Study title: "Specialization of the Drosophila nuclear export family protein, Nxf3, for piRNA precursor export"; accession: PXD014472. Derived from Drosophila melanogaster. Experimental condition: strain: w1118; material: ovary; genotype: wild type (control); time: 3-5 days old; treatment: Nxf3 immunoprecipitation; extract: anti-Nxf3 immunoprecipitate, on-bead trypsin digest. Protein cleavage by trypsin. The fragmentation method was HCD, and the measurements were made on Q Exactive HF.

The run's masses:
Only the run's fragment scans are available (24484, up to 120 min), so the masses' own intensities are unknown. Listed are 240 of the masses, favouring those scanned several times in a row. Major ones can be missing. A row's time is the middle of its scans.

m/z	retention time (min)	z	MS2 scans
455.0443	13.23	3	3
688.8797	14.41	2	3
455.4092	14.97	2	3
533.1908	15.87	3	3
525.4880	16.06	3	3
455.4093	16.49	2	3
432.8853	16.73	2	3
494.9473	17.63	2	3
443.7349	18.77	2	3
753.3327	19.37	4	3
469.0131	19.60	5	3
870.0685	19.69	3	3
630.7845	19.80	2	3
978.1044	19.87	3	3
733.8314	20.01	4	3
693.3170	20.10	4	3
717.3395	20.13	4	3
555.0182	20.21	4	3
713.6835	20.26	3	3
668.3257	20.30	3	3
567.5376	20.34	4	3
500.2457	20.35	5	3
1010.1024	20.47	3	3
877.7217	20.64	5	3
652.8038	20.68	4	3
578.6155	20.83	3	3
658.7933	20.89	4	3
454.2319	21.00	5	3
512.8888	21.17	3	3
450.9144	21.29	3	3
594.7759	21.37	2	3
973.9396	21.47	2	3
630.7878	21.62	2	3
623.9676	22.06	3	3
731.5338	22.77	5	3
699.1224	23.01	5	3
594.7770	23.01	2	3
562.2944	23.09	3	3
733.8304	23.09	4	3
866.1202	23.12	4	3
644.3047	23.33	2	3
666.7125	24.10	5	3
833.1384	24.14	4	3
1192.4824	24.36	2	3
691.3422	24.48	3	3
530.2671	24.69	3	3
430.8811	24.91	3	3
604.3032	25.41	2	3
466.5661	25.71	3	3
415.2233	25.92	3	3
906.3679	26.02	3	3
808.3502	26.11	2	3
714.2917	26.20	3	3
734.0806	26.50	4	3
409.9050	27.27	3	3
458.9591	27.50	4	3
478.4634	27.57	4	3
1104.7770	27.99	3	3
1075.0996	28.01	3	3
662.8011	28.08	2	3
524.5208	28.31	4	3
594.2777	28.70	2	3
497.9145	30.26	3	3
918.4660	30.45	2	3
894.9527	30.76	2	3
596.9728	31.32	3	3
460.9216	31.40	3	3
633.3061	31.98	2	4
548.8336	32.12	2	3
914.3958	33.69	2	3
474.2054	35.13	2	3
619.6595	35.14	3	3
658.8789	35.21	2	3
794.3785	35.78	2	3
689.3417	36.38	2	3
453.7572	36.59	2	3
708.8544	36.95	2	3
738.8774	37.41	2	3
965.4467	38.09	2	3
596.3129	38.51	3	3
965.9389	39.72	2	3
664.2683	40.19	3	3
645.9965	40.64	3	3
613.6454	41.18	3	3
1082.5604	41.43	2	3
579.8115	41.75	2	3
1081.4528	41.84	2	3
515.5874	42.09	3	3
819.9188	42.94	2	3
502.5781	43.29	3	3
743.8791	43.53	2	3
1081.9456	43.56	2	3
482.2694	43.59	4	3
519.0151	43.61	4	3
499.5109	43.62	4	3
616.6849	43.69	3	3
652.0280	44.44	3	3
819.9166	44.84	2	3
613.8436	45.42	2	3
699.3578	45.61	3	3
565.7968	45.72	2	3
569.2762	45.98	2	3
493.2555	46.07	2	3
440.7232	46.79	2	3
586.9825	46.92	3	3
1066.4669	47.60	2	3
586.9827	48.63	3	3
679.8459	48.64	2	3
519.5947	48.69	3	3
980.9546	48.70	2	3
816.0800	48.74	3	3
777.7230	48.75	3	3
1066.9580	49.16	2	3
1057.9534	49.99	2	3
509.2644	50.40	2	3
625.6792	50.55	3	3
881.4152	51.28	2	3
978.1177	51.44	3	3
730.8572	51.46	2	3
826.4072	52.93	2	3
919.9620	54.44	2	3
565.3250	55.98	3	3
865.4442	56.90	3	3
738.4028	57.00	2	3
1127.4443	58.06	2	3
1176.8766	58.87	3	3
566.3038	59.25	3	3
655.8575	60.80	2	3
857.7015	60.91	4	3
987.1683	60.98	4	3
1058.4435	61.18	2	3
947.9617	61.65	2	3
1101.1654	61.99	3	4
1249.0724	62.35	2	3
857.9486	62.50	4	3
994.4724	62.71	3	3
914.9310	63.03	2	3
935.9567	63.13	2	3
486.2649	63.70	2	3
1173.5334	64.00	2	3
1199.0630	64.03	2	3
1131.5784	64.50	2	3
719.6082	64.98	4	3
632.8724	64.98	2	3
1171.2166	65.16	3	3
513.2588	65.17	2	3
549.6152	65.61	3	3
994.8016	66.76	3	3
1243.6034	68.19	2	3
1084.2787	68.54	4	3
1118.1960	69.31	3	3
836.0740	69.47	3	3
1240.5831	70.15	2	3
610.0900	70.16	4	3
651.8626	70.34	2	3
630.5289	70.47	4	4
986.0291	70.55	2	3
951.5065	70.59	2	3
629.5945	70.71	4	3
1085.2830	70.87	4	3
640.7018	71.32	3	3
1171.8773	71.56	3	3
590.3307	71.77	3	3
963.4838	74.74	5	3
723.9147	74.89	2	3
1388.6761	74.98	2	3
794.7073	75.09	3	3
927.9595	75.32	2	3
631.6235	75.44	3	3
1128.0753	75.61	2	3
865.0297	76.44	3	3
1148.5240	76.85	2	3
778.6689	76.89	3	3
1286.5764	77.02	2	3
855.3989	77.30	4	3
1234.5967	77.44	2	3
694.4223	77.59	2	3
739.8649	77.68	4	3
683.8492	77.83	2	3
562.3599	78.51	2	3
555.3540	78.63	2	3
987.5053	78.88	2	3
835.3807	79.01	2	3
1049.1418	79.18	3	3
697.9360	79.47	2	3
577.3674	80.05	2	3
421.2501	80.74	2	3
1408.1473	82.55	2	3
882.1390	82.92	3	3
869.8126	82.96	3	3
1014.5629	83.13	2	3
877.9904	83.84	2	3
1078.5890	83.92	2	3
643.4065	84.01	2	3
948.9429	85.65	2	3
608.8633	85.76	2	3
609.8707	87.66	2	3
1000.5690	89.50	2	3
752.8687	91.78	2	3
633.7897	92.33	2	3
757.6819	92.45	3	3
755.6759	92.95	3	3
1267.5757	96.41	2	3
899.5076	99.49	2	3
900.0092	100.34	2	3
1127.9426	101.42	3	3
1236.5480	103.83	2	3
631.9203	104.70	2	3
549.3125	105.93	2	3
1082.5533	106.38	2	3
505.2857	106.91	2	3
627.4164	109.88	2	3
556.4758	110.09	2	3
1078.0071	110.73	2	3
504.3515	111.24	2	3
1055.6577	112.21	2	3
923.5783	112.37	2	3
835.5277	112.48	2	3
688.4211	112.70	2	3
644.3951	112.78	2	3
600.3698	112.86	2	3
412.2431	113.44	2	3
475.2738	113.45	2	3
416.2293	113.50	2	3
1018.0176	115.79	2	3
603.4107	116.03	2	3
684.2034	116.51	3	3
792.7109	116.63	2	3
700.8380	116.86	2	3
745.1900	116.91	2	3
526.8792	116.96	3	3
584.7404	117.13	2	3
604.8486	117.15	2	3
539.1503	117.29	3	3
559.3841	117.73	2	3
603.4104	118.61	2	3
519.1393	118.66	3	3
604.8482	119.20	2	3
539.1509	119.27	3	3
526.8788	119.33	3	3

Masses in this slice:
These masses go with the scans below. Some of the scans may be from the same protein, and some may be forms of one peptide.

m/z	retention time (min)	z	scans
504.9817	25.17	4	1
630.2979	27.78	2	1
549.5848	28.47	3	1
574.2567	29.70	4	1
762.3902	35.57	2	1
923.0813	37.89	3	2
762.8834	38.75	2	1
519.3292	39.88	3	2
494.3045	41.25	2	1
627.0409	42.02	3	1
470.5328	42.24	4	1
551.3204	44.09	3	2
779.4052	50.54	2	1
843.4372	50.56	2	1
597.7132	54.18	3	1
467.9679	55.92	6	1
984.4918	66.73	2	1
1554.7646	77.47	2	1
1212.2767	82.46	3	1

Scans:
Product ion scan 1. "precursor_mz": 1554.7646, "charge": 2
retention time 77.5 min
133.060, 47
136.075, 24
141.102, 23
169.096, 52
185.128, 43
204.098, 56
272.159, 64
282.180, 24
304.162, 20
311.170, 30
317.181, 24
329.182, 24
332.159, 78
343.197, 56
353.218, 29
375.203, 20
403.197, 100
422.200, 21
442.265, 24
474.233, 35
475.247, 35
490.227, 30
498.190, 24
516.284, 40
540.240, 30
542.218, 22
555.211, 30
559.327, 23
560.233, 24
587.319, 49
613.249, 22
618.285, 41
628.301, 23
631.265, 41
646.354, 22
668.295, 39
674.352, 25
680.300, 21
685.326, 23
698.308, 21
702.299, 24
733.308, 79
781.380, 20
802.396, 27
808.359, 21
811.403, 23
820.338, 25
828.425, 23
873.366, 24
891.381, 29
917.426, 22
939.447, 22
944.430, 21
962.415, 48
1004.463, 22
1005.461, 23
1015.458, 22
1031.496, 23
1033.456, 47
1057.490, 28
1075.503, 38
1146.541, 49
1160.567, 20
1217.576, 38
What it could be:
1) ALPAYASGADSAAASAGYQLLQSGNQGLSALAN, probability 99%
Fragment annotation: 403.197 [internal PAYA], 332.159 [internal PAY], 272.159 [internal LSA], 204.098 [y(2)], 343.197 [internal SALA], 587.319 [b(6)], 1146.541 [b(13)], 133.060 [y(1)], 185.128 [b(2)], 516.284 [b(5)], 1075.503 [b(12)], 1217.576 [b(14)], 475.247 [y(5)], 311.170 [internal LQS-H2O], 490.227 [internal PAYAS], 353.218 [b(4)], 1057.490 [b(12)-H2O], 802.396 [b(9)], 674.352 [b(7)], 282.180 [b(3)], 136.075 [Y immonium], 329.182 [internal LQS], 317.181 [y(3)], 442.265 [internal LLQS], 1005.461 [b(11) 13C], 1031.496 [y(11)], 917.426 [b(10)], 646.354 [a(7)], 1004.463 [b(11)]

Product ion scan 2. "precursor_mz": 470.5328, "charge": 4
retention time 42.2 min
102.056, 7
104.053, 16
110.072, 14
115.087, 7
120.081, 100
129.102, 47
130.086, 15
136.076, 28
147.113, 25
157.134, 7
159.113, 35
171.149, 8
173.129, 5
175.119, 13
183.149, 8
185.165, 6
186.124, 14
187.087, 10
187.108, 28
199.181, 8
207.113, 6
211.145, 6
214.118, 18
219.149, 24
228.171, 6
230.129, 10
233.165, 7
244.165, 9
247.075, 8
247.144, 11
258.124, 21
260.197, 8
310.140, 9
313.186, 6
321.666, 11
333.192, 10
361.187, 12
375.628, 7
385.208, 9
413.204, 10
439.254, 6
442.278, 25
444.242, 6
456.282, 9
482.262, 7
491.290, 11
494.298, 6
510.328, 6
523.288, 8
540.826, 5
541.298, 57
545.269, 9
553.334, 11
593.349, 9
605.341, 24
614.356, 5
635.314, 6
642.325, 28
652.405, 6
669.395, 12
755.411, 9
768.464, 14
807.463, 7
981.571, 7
What it could be:
1) VKVEPVFVNVVKPPAEK, probability 99%
Fragment annotation: 120.081 [F immonium], 541.298 [y(5)], 129.102 [y(1)-H2O], 147.113 [y(1)], 130.086 [y(1)-NH3], 768.464 [y(7)], 361.187 [internal FVN], 669.395 [y(6)], 491.290 [y(9)^2], 553.334 [b(5)], 456.282 [b(4)], 523.288 [y(5)-H2O], 981.571 [y(9)], 102.056 [E immonium], 444.242 [y(4)], 228.171 [b(2)], 652.405 [b(6)], 313.186 [internal VNV], 439.254 [b(4)-NH3], 211.145 [b(2)-NH3], 540.826 [y(10)^2], 614.356 [y(11)^2]

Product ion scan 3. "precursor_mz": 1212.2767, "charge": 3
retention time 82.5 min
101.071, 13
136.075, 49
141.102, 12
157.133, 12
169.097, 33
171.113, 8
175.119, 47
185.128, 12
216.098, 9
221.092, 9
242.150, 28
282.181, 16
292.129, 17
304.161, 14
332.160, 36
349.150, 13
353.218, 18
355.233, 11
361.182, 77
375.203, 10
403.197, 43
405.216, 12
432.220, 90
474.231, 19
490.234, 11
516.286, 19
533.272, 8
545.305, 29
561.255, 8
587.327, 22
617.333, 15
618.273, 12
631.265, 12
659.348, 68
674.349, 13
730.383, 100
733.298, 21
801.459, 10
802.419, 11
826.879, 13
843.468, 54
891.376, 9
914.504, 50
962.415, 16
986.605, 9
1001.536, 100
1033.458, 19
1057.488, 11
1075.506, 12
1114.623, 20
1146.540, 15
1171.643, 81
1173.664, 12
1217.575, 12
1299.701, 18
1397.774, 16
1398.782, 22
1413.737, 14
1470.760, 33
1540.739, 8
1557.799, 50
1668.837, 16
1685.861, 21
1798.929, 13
Compared with scan 1, this peptide measures about 526.29 Da heavier. The peaks in common include scan 1's b(2), b(3), b(4), b(5), b(7), b(12), b(13) and b(14). Moved by the same mass: scan 1's y(1) to 659.348 (y(6) here), y(2) to 730.383 (y(7) here), y(3) to 843.468 (y(8) here), y(5) to 1001.536 (y(10) here), y(11) to 1557.799 (y(16) here).
What it could be:
1) ALPAYASGADSAAASAGYQLLQSGNQGLSALANIAGER, probability 99%
Fragment annotation: 730.383 [y(7)], 1001.536 [y(10)], 432.220 [y(4)], 1171.643 [y(12)], 361.182 [y(3)], 659.348 [y(6)], 843.468 [y(8)], 914.504 [y(9)], 1557.799 [y(16)], 136.075 [Y immonium], 175.119 [y(1)], 403.197 [internal PAYA], 332.160 [internal PAY], 169.097 [internal PA], 1470.760 [y(15)], 545.305 [y(5)], 242.150 [internal QL], 1685.861 [y(17)], 1114.623 [y(11)], 516.286 [b(5)], 353.218 [b(4)], 1299.701 [y(13)], 292.129 [internal YQ], 1668.837 [y(17)-NH3], 282.181 [b(3)], 1146.540 [b(13)], 1413.737 [y(14)], 304.161 [y(2)], 349.150 [internal GYQ], 1798.929 [y(18)], 674.349 [b(7)], 101.071 [Q immonium], 405.216 [internal YQL], 157.133 [a(2)], 1217.575 [b(14)], 1075.506 [b(12)], 185.128 [b(2)], 141.102 [internal PA-CO], 355.233 [internal QLL], 1057.488 [b(12)-H2O], 216.098 [internal QS], 221.092 [internal GY], 171.113 [internal GL]

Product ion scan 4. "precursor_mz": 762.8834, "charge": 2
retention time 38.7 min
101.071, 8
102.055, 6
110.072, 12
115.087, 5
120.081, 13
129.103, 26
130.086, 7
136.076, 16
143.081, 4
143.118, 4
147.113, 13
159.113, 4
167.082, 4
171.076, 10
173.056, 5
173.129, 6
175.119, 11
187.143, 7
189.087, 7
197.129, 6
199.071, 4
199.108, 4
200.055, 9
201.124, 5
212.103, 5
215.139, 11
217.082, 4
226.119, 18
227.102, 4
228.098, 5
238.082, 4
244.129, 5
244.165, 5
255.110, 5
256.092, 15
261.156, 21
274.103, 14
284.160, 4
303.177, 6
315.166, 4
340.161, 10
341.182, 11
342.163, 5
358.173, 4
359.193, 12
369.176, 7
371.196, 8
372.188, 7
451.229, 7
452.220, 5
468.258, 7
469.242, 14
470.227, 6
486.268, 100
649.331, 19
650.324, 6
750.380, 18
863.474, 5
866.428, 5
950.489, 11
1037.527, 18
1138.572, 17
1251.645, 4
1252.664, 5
What it could be:
1) GN[+0.9840]TLTSSITYPQNK, probability 98%
Fragment annotation: 486.268 [y(4)], 129.103 [y(1)-H2O], 261.156 [y(2)], 649.331 [y(5)], 226.119 [internal PQ], 1037.527 [y(9)], 750.380 [y(6)], 1138.572 [y(10)], 136.076 [Y immonium], 256.092 [b(3)-H2O], 469.242 [y(4)-NH3], 274.103 [b(3)], 147.113 [y(1)], 215.139 [internal TL], 950.489 [y(8)], 171.076 [internal TS-H2O], 340.161 [internal PQN], 101.071 [Q immonium], 369.176 [b(4)-H2O], 372.188 [y(3)-NH3], 130.086 [y(1)-NH3], 468.258 [y(4)-H2O], 189.087 [internal TS], 187.143 [internal TL-CO], 470.227 [b(5)-H2O], 173.129 [internal SI-CO], 197.129 [internal TL-H2O], 201.124 [internal SI], 244.129 [y(2)-NH3], 173.056 [b(2)], 1251.645 [y(11)], 217.082 [internal N[+0.9840]T], 199.071 [internal N[+0.9840]T-H2O]

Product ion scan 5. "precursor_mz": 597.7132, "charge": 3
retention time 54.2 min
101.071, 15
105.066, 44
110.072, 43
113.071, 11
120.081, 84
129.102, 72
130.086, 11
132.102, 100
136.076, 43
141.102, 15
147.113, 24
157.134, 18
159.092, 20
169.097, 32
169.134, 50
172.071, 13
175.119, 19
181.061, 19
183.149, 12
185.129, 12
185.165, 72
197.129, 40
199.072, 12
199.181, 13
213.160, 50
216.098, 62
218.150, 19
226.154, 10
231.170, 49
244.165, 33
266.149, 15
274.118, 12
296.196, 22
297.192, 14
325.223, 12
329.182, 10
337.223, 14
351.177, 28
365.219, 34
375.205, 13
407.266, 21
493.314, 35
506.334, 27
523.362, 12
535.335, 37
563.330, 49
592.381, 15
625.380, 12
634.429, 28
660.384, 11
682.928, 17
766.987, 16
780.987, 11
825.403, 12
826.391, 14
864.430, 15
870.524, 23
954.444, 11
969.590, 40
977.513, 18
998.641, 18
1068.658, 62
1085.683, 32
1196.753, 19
What it could be:
1) VLVNHPPLVVKPAPVVL, probability 99%
Fragment annotation: 132.102 [y(1)], 185.165 [a(2)], 1068.658 [b(10)], 213.160 [b(2)], 231.170 [y(2)], 563.330 [b(5)], 110.072 [H immonium], 969.590 [b(9)], 535.335 [a(5)], 365.219 [internal PAPV], 634.429 [internal PPLVVK], 351.177 [internal VNH], 506.334 [internal PPLVV], 870.524 [b(8)], 296.196 [internal PVV], 407.266 [internal PPLV], 1196.753 [b(11)], 682.928 [b(13)^2], 266.149 [internal PAP], 297.192 [internal KPA], 325.223 [internal VKP], 780.987 [b(15)^2], 660.384 [b(6)]

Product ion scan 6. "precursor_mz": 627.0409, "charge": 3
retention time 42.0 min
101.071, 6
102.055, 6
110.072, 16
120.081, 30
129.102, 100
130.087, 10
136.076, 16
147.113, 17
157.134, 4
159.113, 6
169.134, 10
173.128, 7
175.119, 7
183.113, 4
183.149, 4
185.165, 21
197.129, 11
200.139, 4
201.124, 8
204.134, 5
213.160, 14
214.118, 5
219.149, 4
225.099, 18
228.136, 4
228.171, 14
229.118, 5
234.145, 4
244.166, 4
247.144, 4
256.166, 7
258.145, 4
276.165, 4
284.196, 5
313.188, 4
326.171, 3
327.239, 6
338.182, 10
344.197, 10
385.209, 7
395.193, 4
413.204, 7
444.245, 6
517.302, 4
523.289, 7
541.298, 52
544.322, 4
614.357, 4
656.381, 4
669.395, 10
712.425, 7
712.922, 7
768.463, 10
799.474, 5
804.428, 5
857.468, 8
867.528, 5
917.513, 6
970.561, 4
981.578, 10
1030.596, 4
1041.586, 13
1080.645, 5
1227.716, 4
The same neutral mass as scan 2, at another charge and at about the same time. Shared peaks include scan 2's b(2), y(1), y(4), y(5), y(6), y(7), y(9) and y(11)^2.
What it could be:
1) VKVEPVFVNVVKPPAEK, probability 99%
Fragment annotation: 129.102 [y(1)-H2O], 541.298 [y(5)], 120.081 [F immonium], 147.113 [y(1)], 228.171 [b(2)], 130.087 [y(1)-NH3], 768.463 [y(7)], 669.395 [y(6)], 344.197 [internal PVF], 981.578 [y(9)], 712.922 [y(13)^2 13C], 712.425 [y(13)^2], 523.289 [y(5)-H2O], 444.245 [y(4)], 327.239 [b(3)], 102.055 [E immonium], 867.528 [y(8)], 799.474 [b(7)], 1080.645 [y(10)], 258.145 [y(2)-H2O], 313.188 [internal VNV], 395.193 [internal PPAE], 656.381 [internal PVFVNV], 614.357 [y(11)^2], 1227.716 [y(11)], 326.171 [internal VEP]

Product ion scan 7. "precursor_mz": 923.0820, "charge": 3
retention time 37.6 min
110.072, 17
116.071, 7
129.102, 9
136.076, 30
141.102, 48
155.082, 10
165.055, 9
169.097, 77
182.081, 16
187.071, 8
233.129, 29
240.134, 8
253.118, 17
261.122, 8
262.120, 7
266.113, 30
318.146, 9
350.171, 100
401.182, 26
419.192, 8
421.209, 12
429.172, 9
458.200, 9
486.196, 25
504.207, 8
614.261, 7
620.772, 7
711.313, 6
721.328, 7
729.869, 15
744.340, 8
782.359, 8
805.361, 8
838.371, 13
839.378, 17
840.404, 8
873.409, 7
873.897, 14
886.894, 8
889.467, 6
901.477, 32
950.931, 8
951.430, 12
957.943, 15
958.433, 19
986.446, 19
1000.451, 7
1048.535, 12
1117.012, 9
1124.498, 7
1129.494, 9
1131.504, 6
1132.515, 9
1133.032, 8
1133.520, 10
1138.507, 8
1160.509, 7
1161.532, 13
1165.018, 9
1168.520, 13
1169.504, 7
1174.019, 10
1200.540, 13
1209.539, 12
What it could be:
1) EGPYGPAPSHQHYSAGPAGHGGYAAPAY, probability 90%
Fragment annotation: 350.171 [y(3)], 136.076 [Y immonium], 266.113 [b(3)-H2O], 486.196 [b(5)-H2O], 253.118 [y(2)], 110.072 [H immonium], 182.081 [y(1)], 1200.540 [b(25)-H2O^2], 838.371 [b(9)-H2O], 421.209 [y(4)], 1209.539 [b(25)^2], 1174.019 [b(24)^2], 1132.515 [y(23)^2], 1165.018 [b(24)-H2O^2], 1129.494 [b(23)-H2O^2], 318.146 [internal GPY], 429.172 [b(4)-H2O], 504.207 [b(5)], 187.071 [b(2)], 1138.507 [b(23)^2], 240.134 [internal AAP], 620.772 [b(12)-H2O^2], 711.313 [b(13)^2], 1131.504 [y(12)]

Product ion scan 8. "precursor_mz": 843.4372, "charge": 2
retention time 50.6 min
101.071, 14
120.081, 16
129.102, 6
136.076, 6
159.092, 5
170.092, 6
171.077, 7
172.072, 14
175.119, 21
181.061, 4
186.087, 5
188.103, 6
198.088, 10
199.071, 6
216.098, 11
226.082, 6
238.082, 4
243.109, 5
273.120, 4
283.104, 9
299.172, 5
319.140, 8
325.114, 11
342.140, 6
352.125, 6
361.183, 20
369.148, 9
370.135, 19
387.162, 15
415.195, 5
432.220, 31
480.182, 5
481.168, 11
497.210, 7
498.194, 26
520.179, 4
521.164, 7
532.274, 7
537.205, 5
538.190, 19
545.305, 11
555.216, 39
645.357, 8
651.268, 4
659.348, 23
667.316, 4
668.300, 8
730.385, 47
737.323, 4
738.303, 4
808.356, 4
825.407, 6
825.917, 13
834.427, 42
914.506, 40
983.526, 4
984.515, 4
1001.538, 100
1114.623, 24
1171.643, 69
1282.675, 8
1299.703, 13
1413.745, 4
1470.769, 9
Against scan 3, the neutral mass is about 1948.95 Da lighter. Shared peaks include scan 3's y(7), y(9), y(10), y(11), y(12), y(13), y(14) and y(15).
What it could be:
1) QSGNQGLSALANIAGER, probability 99%
Fragment annotation: 1001.538 [y(10)], 1171.643 [y(12)], 730.385 [y(7)], 834.427 [parent-H2O^2], 914.506 [y(9)], 555.216 [b(6)-NH3], 432.220 [y(4)], 498.194 [b(5)-NH3], 1114.623 [y(11)], 659.348 [y(6)], 175.119 [y(1)], 361.183 [y(3)], 370.135 [b(4)-NH3], 387.162 [b(4)], 172.072 [internal GN], 101.071 [a(1)], 1299.703 [y(13)], 216.098 [b(2)], 545.305 [y(5)], 198.088 [b(2)-H2O], 1470.769 [y(15)], 369.148 [b(4)-H2O], 1282.675 [y(13)-NH3], 668.300 [b(7)-NH3], 497.210 [b(5)-H2O], 199.071 [b(2)-NH3], 188.103 [a(2)], 299.172 [internal QGL], 243.109 [internal NQ], 186.087 [internal QG], 415.195 [y(4)-NH3], 273.120 [b(3)], 984.515 [y(10)-NH3], 983.526 [y(10)-H2O], 667.316 [b(7)-H2O], 1413.745 [y(14)]

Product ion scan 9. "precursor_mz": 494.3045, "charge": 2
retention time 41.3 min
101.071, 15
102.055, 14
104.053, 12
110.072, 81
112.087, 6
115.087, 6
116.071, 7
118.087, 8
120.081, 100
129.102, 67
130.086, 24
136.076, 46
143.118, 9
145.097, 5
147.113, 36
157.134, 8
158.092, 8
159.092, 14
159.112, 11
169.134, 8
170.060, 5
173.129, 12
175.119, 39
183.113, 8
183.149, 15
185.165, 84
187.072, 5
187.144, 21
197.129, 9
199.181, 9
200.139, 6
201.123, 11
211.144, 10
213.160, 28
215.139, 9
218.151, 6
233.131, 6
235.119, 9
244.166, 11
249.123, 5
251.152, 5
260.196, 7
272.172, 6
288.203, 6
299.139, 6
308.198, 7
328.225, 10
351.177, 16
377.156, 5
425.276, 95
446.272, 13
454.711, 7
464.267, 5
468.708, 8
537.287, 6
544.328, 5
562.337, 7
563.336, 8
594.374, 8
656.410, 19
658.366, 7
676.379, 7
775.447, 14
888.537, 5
What it could be:
1) VLVNHPPLV, probability 99%
Fragment annotation: 425.276 [y(4)], 185.165 [a(2)], 110.072 [H immonium], 213.160 [b(2)], 351.177 [internal VNH], 775.447 [y(7)], 328.225 [y(3)], 563.336 [b(5)], 118.087 [y(1)], 308.198 [internal PPL], 676.379 [y(6)], 562.337 [y(5)], 888.537 [y(8)]

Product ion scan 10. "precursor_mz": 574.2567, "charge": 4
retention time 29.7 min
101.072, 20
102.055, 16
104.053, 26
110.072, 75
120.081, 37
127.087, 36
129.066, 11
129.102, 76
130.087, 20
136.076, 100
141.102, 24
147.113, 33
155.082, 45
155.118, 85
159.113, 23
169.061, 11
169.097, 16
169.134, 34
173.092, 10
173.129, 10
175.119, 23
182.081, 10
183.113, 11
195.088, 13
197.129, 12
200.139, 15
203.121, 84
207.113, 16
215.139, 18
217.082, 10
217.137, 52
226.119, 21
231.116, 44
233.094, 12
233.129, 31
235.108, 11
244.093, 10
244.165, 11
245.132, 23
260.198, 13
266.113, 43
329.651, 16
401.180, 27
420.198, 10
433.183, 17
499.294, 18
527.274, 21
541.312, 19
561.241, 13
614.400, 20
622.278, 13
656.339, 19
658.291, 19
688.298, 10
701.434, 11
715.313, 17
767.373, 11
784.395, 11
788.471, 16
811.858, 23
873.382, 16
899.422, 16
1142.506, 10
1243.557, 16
What it could be:
1) EGPYGPAPSHQHYSAGPAGHGGY, probability 90%
Fragment annotation: 136.076 [Y immonium], 110.072 [H immonium], 266.113 [b(3)-H2O], 811.858 [y(16)^2], 226.119 [internal GPA], 101.072 [Q immonium], 658.291 [y(7)], 715.313 [y(8)], 433.183 [y(4)], 102.055 [a(1)], 329.651 [y(7)^2], 873.382 [y(10)], 561.241 [y(6)], 169.061 [b(2)-H2O], 182.081 [y(1)], 420.198 [internal PAGHG]

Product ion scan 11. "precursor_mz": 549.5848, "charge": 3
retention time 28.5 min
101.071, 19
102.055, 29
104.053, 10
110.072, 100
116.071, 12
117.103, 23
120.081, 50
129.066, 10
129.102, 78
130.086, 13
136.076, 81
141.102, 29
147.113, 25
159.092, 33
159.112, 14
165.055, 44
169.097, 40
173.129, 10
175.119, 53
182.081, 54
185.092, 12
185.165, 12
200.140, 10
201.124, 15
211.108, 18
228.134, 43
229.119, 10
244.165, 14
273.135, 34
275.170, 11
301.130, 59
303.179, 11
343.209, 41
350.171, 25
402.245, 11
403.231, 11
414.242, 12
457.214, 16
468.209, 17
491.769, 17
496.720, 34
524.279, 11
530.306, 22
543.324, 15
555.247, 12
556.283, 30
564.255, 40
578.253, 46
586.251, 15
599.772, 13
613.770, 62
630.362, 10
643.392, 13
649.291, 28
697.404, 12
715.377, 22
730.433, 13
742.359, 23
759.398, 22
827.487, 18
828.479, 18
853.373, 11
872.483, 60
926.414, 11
Against scan 7, this peptide measures about 1120.49 Da lighter. Recurring here: that scan's y(1) and y(3). Shifted by that mass, divided by the ion's charge: that scan's b(23)^2 to 578.253 (b(12)^2 here), b(24)^2 to 613.770 (b(13)^2 here), b(25)^2 to 649.291 (b(14)^2 here).
What it could be:
1) HYSAGPAGHGGYAAPAY, probability 90%
Fragment annotation: 110.072 [H immonium], 136.076 [Y immonium], 613.770 [b(13)^2], 301.130 [b(2)], 182.081 [y(1)], 578.253 [b(12)^2], 273.135 [a(2)], 496.720 [b(11)^2], 649.291 [b(14)^2], 350.171 [y(3)], 468.209 [b(10)^2]

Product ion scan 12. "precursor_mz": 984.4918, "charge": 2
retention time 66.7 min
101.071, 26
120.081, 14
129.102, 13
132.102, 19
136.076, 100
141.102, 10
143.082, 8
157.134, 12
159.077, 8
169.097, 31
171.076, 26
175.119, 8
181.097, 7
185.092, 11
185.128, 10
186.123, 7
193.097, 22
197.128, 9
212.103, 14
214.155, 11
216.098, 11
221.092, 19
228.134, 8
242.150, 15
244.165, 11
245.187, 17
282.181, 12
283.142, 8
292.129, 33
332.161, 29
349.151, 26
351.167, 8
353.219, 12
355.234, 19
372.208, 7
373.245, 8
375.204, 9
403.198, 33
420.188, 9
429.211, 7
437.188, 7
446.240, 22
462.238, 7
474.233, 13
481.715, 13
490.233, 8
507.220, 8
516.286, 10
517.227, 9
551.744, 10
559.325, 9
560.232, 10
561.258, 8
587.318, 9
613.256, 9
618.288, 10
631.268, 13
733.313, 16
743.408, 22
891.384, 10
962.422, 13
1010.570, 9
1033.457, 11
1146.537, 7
Relative to scan 1, this peptide measures about 1140.55 Da lighter. Recurring here: that scan's b(2), b(3), b(4), b(5), b(6) and b(13).
What it could be:
1) ALPAYASGADSAAASAGYQLL, probability 90%
Fragment annotation: 136.076 [Y immonium], 292.129 [internal AGY], 403.198 [internal PAYA], 332.161 [internal PAY], 101.071 [Q immonium], 349.151 [internal GYQ], 355.234 [y(3)-H2O], 132.102 [y(1)], 245.187 [y(2)], 282.181 [b(3)], 353.219 [b(4)], 157.134 [a(2)], 216.098 [internal ASG], 516.286 [b(5)], 185.128 [b(2)], 559.325 [a(6)], 587.318 [b(6)], 420.188 [internal AGYQ], 490.233 [internal PAYAS], 373.245 [y(3)], 462.238 [internal GYQL], 1146.537 [b(13)]

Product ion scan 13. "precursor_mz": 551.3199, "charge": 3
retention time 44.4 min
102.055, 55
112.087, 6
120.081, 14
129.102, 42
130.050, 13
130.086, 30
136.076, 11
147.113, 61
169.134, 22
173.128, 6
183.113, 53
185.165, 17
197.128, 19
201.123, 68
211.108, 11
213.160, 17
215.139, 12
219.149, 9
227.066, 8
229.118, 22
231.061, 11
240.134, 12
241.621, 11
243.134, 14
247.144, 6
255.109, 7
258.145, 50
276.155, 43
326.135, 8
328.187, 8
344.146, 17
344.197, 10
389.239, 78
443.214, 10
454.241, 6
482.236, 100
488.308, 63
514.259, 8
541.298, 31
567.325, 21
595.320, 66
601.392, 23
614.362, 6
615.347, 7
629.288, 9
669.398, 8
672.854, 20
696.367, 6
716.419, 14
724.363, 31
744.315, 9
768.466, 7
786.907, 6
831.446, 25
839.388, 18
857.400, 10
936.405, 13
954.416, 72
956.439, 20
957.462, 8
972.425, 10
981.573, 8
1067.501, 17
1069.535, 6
Against scan 6, the neutral mass is about 227.16 Da lighter. The peaks in common include scan 6's y(1), y(5), y(6), y(7), y(9) and y(11)^2.
What it could be:
1) VEPVFVNVVKPPAEK, probability 99%
Fragment annotation: 201.123 [a(2)], 147.113 [y(1)], 102.055 [E immonium], 258.145 [y(2)-H2O], 276.155 [y(2)], 129.102 [y(1)-H2O], 541.298 [y(5)], 130.086 [y(1)-NH3], 229.118 [b(2)], 120.081 [F immonium], 211.108 [b(2)-H2O], 344.197 [internal PVF], 669.398 [y(6)], 981.573 [y(9)], 768.466 [y(7)], 614.362 [y(11)^2]

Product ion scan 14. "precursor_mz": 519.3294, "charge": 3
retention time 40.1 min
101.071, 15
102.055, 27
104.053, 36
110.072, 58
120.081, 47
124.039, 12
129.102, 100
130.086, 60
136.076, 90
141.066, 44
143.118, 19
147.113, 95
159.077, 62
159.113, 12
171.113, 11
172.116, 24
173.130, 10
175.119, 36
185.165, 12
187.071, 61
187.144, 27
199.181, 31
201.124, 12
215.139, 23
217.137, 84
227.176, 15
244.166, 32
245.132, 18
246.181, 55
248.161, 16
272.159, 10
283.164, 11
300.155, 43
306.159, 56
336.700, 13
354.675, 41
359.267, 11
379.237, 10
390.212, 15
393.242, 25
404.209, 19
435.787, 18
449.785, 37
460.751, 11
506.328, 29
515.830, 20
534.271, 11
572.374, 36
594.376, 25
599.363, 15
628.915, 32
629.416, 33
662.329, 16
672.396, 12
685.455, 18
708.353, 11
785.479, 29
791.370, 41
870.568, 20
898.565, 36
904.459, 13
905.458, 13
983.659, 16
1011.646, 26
What it could be:
1) GEILIHRPAPIIVK, probability 99%
Fragment annotation: 129.102 [y(1)-H2O], 147.113 [y(1)], 159.077 [a(2)], 187.071 [b(2)], 130.086 [y(1)-NH3], 110.072 [H immonium], 246.181 [y(2)], 300.155 [b(3)], 572.374 [y(10)^2], 629.416 [y(11)^2 13C], 628.915 [y(11)^2], 102.055 [E immonium], 515.830 [y(9)^2], 685.455 [y(12)^2], 599.363 [b(11)^2], 359.267 [y(3)], 379.237 [internal PAPI], 272.159 [a(3)]

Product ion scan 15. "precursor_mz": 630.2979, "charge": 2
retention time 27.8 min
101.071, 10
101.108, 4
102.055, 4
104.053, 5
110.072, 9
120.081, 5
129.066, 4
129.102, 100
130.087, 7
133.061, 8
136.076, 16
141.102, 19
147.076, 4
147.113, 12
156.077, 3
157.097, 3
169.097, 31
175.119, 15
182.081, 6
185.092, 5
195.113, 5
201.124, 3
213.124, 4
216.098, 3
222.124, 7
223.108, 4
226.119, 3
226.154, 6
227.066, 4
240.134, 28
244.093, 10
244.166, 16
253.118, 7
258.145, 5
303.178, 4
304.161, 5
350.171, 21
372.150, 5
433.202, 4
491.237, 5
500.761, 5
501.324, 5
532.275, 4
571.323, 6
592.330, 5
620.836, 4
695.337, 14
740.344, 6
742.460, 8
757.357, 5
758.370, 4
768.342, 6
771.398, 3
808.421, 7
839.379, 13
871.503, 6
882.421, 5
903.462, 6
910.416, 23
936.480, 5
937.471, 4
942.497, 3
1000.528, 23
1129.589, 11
Against scan 7, the neutral mass is about 1507.64 Da lighter. The peaks in common include scan 7's y(1), y(2) and y(3).
What it could be:
1) AGPAGHGGYAAPAY, probability 99%
Fragment annotation: 240.134 [internal AAP], 910.416 [b(11)], 350.171 [y(3)], 136.076 [Y immonium], 839.379 [b(10)], 101.071 [a(2)], 110.072 [H immonium], 253.118 [y(2)], 768.342 [b(9)], 740.344 [a(9)], 182.081 [y(1)], 882.421 [a(11)], 491.237 [b(6)], 129.066 [b(2)], 226.119 [b(3)]

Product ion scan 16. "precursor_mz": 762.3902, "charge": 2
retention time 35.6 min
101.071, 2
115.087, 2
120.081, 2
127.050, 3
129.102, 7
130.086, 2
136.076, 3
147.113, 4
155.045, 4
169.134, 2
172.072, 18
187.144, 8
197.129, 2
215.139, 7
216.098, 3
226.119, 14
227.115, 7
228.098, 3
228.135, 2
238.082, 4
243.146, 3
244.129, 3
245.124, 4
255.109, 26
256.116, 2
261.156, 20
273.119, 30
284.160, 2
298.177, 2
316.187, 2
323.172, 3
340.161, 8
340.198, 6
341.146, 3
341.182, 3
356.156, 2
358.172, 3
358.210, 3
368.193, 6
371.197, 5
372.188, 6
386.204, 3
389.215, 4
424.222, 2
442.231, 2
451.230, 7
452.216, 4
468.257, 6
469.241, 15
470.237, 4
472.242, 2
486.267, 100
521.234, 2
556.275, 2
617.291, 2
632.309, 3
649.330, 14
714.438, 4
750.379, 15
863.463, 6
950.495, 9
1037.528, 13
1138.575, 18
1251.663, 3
Against scan 4, this peptide measures about 0.99 Da lighter. Shared peaks include that scan's y(2), y(4), y(5), y(6), y(8), y(9), y(10) and y(11). Shifted by that mass: scan 4's b(2) to 172.072, b(3) to 273.119.
What it could be:
1) GNTLTSSITYPQNK, probability 99%
Fragment annotation: 486.267 [y(4)], 273.119 [b(3)], 255.109 [b(3)-H2O], 261.156 [y(2)], 1138.575 [y(10)], 172.072 [b(2)], 750.379 [y(6)], 469.241 [b(5)-H2O], 649.330 [y(5)], 226.119 [internal PQ], 1037.528 [y(9)], 950.495 [y(8)], 187.144 [internal TL-CO], 340.161 [internal PQN], 129.102 [y(1)-H2O], 215.139 [internal TL], 368.193 [b(4)-H2O], 372.188 [y(3)-NH3], 863.463 [y(7)], 468.257 [y(4)-H2O], 155.045 [b(2)-NH3], 389.215 [y(3)], 245.124 [a(3)], 147.113 [y(1)], 136.076 [Y immonium], 632.309 [y(5)-NH3], 1251.663 [y(11)], 244.129 [y(2)-NH3], 216.098 [internal NT], 386.204 [b(4)], 358.210 [a(4)], 243.146 [y(2)-H2O], 101.071 [Q immonium], 130.086 [y(1)-NH3], 197.129 [internal TL-H2O], 298.177 [internal TLT-H2O], 316.187 [internal TLT], 556.275 [b(6)-H2O]

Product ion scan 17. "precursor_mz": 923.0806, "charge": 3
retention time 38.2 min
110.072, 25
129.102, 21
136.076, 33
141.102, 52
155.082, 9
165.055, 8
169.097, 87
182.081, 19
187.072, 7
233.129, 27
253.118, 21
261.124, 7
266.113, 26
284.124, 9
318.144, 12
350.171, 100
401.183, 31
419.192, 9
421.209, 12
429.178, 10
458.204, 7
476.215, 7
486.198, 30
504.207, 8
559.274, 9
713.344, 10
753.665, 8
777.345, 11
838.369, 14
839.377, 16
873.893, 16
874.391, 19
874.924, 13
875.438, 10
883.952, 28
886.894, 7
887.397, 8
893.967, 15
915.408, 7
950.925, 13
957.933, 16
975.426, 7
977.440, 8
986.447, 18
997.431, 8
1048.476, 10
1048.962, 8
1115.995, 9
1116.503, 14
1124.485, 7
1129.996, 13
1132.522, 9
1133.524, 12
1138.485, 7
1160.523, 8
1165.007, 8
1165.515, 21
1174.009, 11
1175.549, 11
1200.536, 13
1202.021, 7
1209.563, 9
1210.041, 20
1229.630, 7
The same precursor as scan 7. Recurring here: that scan's b(5), b(23)^2, b(24)^2, y(1), y(2), y(3), y(4) and y(23)^2.
What it could be:
1) EGPYGPAPSHQHYSAGPAGHGGYAAPAY, probability 90%
Fragment annotation: 350.171 [y(3)], 136.076 [Y immonium], 486.198 [b(5)-H2O], 266.113 [b(3)-H2O], 110.072 [H immonium], 1165.515 [b(24)-NH3^2], 253.118 [y(2)], 182.081 [y(1)], 838.369 [b(9)-H2O], 1129.996 [b(23)-NH3^2], 1200.536 [b(25)-H2O^2], 421.209 [y(4)], 318.144 [internal GPY], 1174.009 [b(24)^2], 429.178 [b(4)-H2O], 1048.476 [y(21)^2], 1132.522 [y(23)^2], 284.124 [b(3)], 504.207 [b(5)], 1165.007 [b(24)-H2O^2], 1138.485 [b(23)^2], 476.215 [a(5)], 187.072 [b(2)], 975.426 [b(10)-H2O]

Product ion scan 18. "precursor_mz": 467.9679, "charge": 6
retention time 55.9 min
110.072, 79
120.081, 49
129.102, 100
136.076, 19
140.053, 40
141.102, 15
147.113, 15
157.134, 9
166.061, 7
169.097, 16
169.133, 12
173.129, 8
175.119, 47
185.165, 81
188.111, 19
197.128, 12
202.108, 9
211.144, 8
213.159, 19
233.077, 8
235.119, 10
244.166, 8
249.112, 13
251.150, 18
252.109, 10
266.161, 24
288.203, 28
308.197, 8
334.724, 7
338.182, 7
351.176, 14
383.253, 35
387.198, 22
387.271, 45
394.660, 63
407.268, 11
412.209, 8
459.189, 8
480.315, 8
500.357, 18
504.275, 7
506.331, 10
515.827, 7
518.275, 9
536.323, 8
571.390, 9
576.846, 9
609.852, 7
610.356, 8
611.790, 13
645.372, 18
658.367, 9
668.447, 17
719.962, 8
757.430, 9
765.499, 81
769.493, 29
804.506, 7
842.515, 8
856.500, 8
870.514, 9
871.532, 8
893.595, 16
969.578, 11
Relative to scan 5, this peptide measures about 1011.65 Da heavier. Recurring here: that scan's b(2), b(8) and b(9).
What it could be:
1) VLVNHPPLVVKPAPVVLHKPPAIVLR, probability 99%
Fragment annotation: 765.499 [y(7)], 185.165 [a(2)], 110.072 [H immonium], 175.119 [y(1)], 387.271 [y(3)], 383.253 [y(7)^2], 288.203 [y(2)], 266.161 [internal HK], 213.159 [b(2)], 251.150 [internal LH], 500.357 [y(4)], 668.447 [y(6)], 169.097 [internal PA], 893.595 [y(8)], 141.102 [internal PA-CO], 351.176 [internal VNH], 197.128 [internal PV], 169.133 [internal PV-CO], 407.268 [internal PPLV], 969.578 [b(9)], 235.119 [internal HP], 252.109 [internal NH], 506.331 [internal PPLVV], 571.390 [y(5)], 870.514 [b(8)], 757.430 [b(7)], 211.144 [internal PL], 719.962 [y(13)^2], 308.197 [internal PPL], 480.315 [y(13)^3], 515.827 [y(9)^2], 334.724 [y(6)^2]

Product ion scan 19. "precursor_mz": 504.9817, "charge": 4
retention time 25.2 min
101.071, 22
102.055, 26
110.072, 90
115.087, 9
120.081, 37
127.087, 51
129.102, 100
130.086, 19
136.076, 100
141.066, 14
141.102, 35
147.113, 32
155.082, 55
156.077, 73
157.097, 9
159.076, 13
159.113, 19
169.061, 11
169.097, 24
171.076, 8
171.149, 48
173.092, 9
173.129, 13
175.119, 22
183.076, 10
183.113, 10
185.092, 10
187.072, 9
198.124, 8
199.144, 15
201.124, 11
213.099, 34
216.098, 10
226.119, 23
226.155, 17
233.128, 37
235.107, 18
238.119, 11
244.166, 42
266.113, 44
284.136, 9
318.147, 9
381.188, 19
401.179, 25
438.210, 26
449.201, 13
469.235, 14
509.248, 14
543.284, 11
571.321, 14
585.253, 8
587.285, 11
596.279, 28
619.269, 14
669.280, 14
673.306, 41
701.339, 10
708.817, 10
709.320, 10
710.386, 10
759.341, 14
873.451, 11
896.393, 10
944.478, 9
Compared with scan 10, this peptide measures about 277.10 Da lighter. Moved by the same mass, divided by the ion's charge: that scan's y(6) to 284.136 (y(3) here), y(7) to 381.188 (y(4) here), y(8) to 438.210 (y(5) here), y(10) to 596.279 (y(7) here), y(16)^2 to 673.306 (y(13)^2 here).
What it could be:
1) EGPYGPAPSHQHYSAGPAGH, probability 99%
Fragment annotation: 136.076 [Y immonium], 110.072 [H immonium], 156.077 [y(1)], 266.113 [b(3)-H2O], 673.306 [y(13)^2], 213.099 [y(2)], 596.279 [y(7)], 438.210 [y(5)], 102.055 [a(1)], 226.119 [internal GPA], 101.071 [Q immonium], 381.188 [y(4)], 509.248 [y(6)], 759.341 [y(8)], 159.076 [a(2)], 449.201 [y(13)^3], 169.061 [b(2)-H2O], 709.320 [y(14)^2 13C], 708.817 [y(14)^2], 896.393 [y(9)], 216.098 [internal SAG], 318.147 [internal GPY], 187.072 [b(2)], 284.136 [y(3)]

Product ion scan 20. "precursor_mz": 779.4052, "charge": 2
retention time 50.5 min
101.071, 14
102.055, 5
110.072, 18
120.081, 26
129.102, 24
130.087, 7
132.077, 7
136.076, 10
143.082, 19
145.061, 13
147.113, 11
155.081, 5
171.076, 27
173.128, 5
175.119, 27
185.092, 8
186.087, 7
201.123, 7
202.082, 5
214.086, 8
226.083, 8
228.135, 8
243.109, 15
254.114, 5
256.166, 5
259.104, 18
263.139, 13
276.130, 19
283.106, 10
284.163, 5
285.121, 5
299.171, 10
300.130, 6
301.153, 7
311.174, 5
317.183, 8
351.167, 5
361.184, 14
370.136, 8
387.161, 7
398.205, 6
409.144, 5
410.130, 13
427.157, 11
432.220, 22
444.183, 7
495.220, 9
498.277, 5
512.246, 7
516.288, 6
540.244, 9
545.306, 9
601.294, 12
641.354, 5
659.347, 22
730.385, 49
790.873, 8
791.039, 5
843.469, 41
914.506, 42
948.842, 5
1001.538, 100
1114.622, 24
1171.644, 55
Against scan 8, this peptide measures about 128.06 Da lighter. The peaks in common include that scan's y(4), y(5), y(6), y(7), y(9), y(10), y(11) and y(12). Shifted by that mass: scan 8's b(3) to 145.061 (b(2) here), b(4) to 259.104 (b(3) here).
What it could be:
1) SGNQGLSALANIAGER, probability 99%
Fragment annotation: 1001.538 [y(10)], 1171.644 [y(12)], 730.385 [y(7)], 914.506 [y(9)], 843.469 [y(8)], 175.119 [y(1)], 1114.622 [y(11)], 659.347 [y(6)], 432.220 [y(4)], 259.104 [b(3)], 243.109 [internal NQ], 101.071 [Q immonium], 361.184 [y(3)], 145.061 [b(2)], 427.157 [b(5)-NH3], 299.171 [internal QGL], 545.306 [y(5)], 540.244 [b(6)-NH3], 228.135 [internal NI], 370.136 [b(4)-NH3], 387.161 [b(4)], 186.087 [internal QG], 444.183 [b(5)], 201.123 [internal LS], 300.130 [internal GNQ], 256.166 [internal ALA], 641.354 [y(13)-H2O^2], 173.128 [internal LS-CO], 102.055 [E immonium]

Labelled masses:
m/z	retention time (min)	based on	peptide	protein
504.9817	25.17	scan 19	EGPYGPAPSHQHYSAGPAGH	Cp38
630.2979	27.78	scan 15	AGPAGHGGYAAPAY	Cp38
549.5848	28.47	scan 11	HYSAGPAGHGGYAAPAY	Cp38
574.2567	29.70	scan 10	EGPYGPAPSHQHYSAGPAGHGGY	Cp38
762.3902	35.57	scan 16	GNTLTSSITYPQNK	Cp38
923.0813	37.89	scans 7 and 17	EGPYGPAPSHQHYSAGPAGHGGYAAPAY	Cp38
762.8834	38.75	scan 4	GN[+0.9840]TLTSSITYPQNK	Cp38
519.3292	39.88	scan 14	GEILIHRPAPIIVK	Cp38
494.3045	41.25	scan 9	VLVNHPPLV	Cp38
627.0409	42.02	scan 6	VKVEPVFVNVVKPPAEK	Cp38
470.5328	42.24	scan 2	VKVEPVFVNVVKPPAEK	Cp38
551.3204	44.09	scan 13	VEPVFVNVVKPPAEK	Cp38
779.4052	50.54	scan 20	SGNQGLSALANIAGER	Cp38
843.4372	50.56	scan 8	QSGNQGLSALANIAGER	Cp38
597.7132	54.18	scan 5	VLVNHPPLVVKPAPVVL	Cp38
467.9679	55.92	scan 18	VLVNHPPLVVKPAPVVLHKPPAIVLR	Cp38
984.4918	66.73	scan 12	ALPAYASGADSAAASAGYQLL	Cp38
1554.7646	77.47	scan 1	ALPAYASGADSAAASAGYQLLQSGNQGLSALAN	Cp38
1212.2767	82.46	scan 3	ALPAYASGADSAAASAGYQLLQSGNQGLSALANIAGER	Cp38

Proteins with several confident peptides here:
- Scans 1, 2, 3, 4, 5, 6, 7, 8, 9, 10, 11, 12, 13, 14, 15, 16, 17, 18, 19 and 20: 17 peptides of Chorion protein S38 (Cp38, P07183). These scans cover residues 103-130, 136-161, 172-188 and 241-306 of its 306 residues.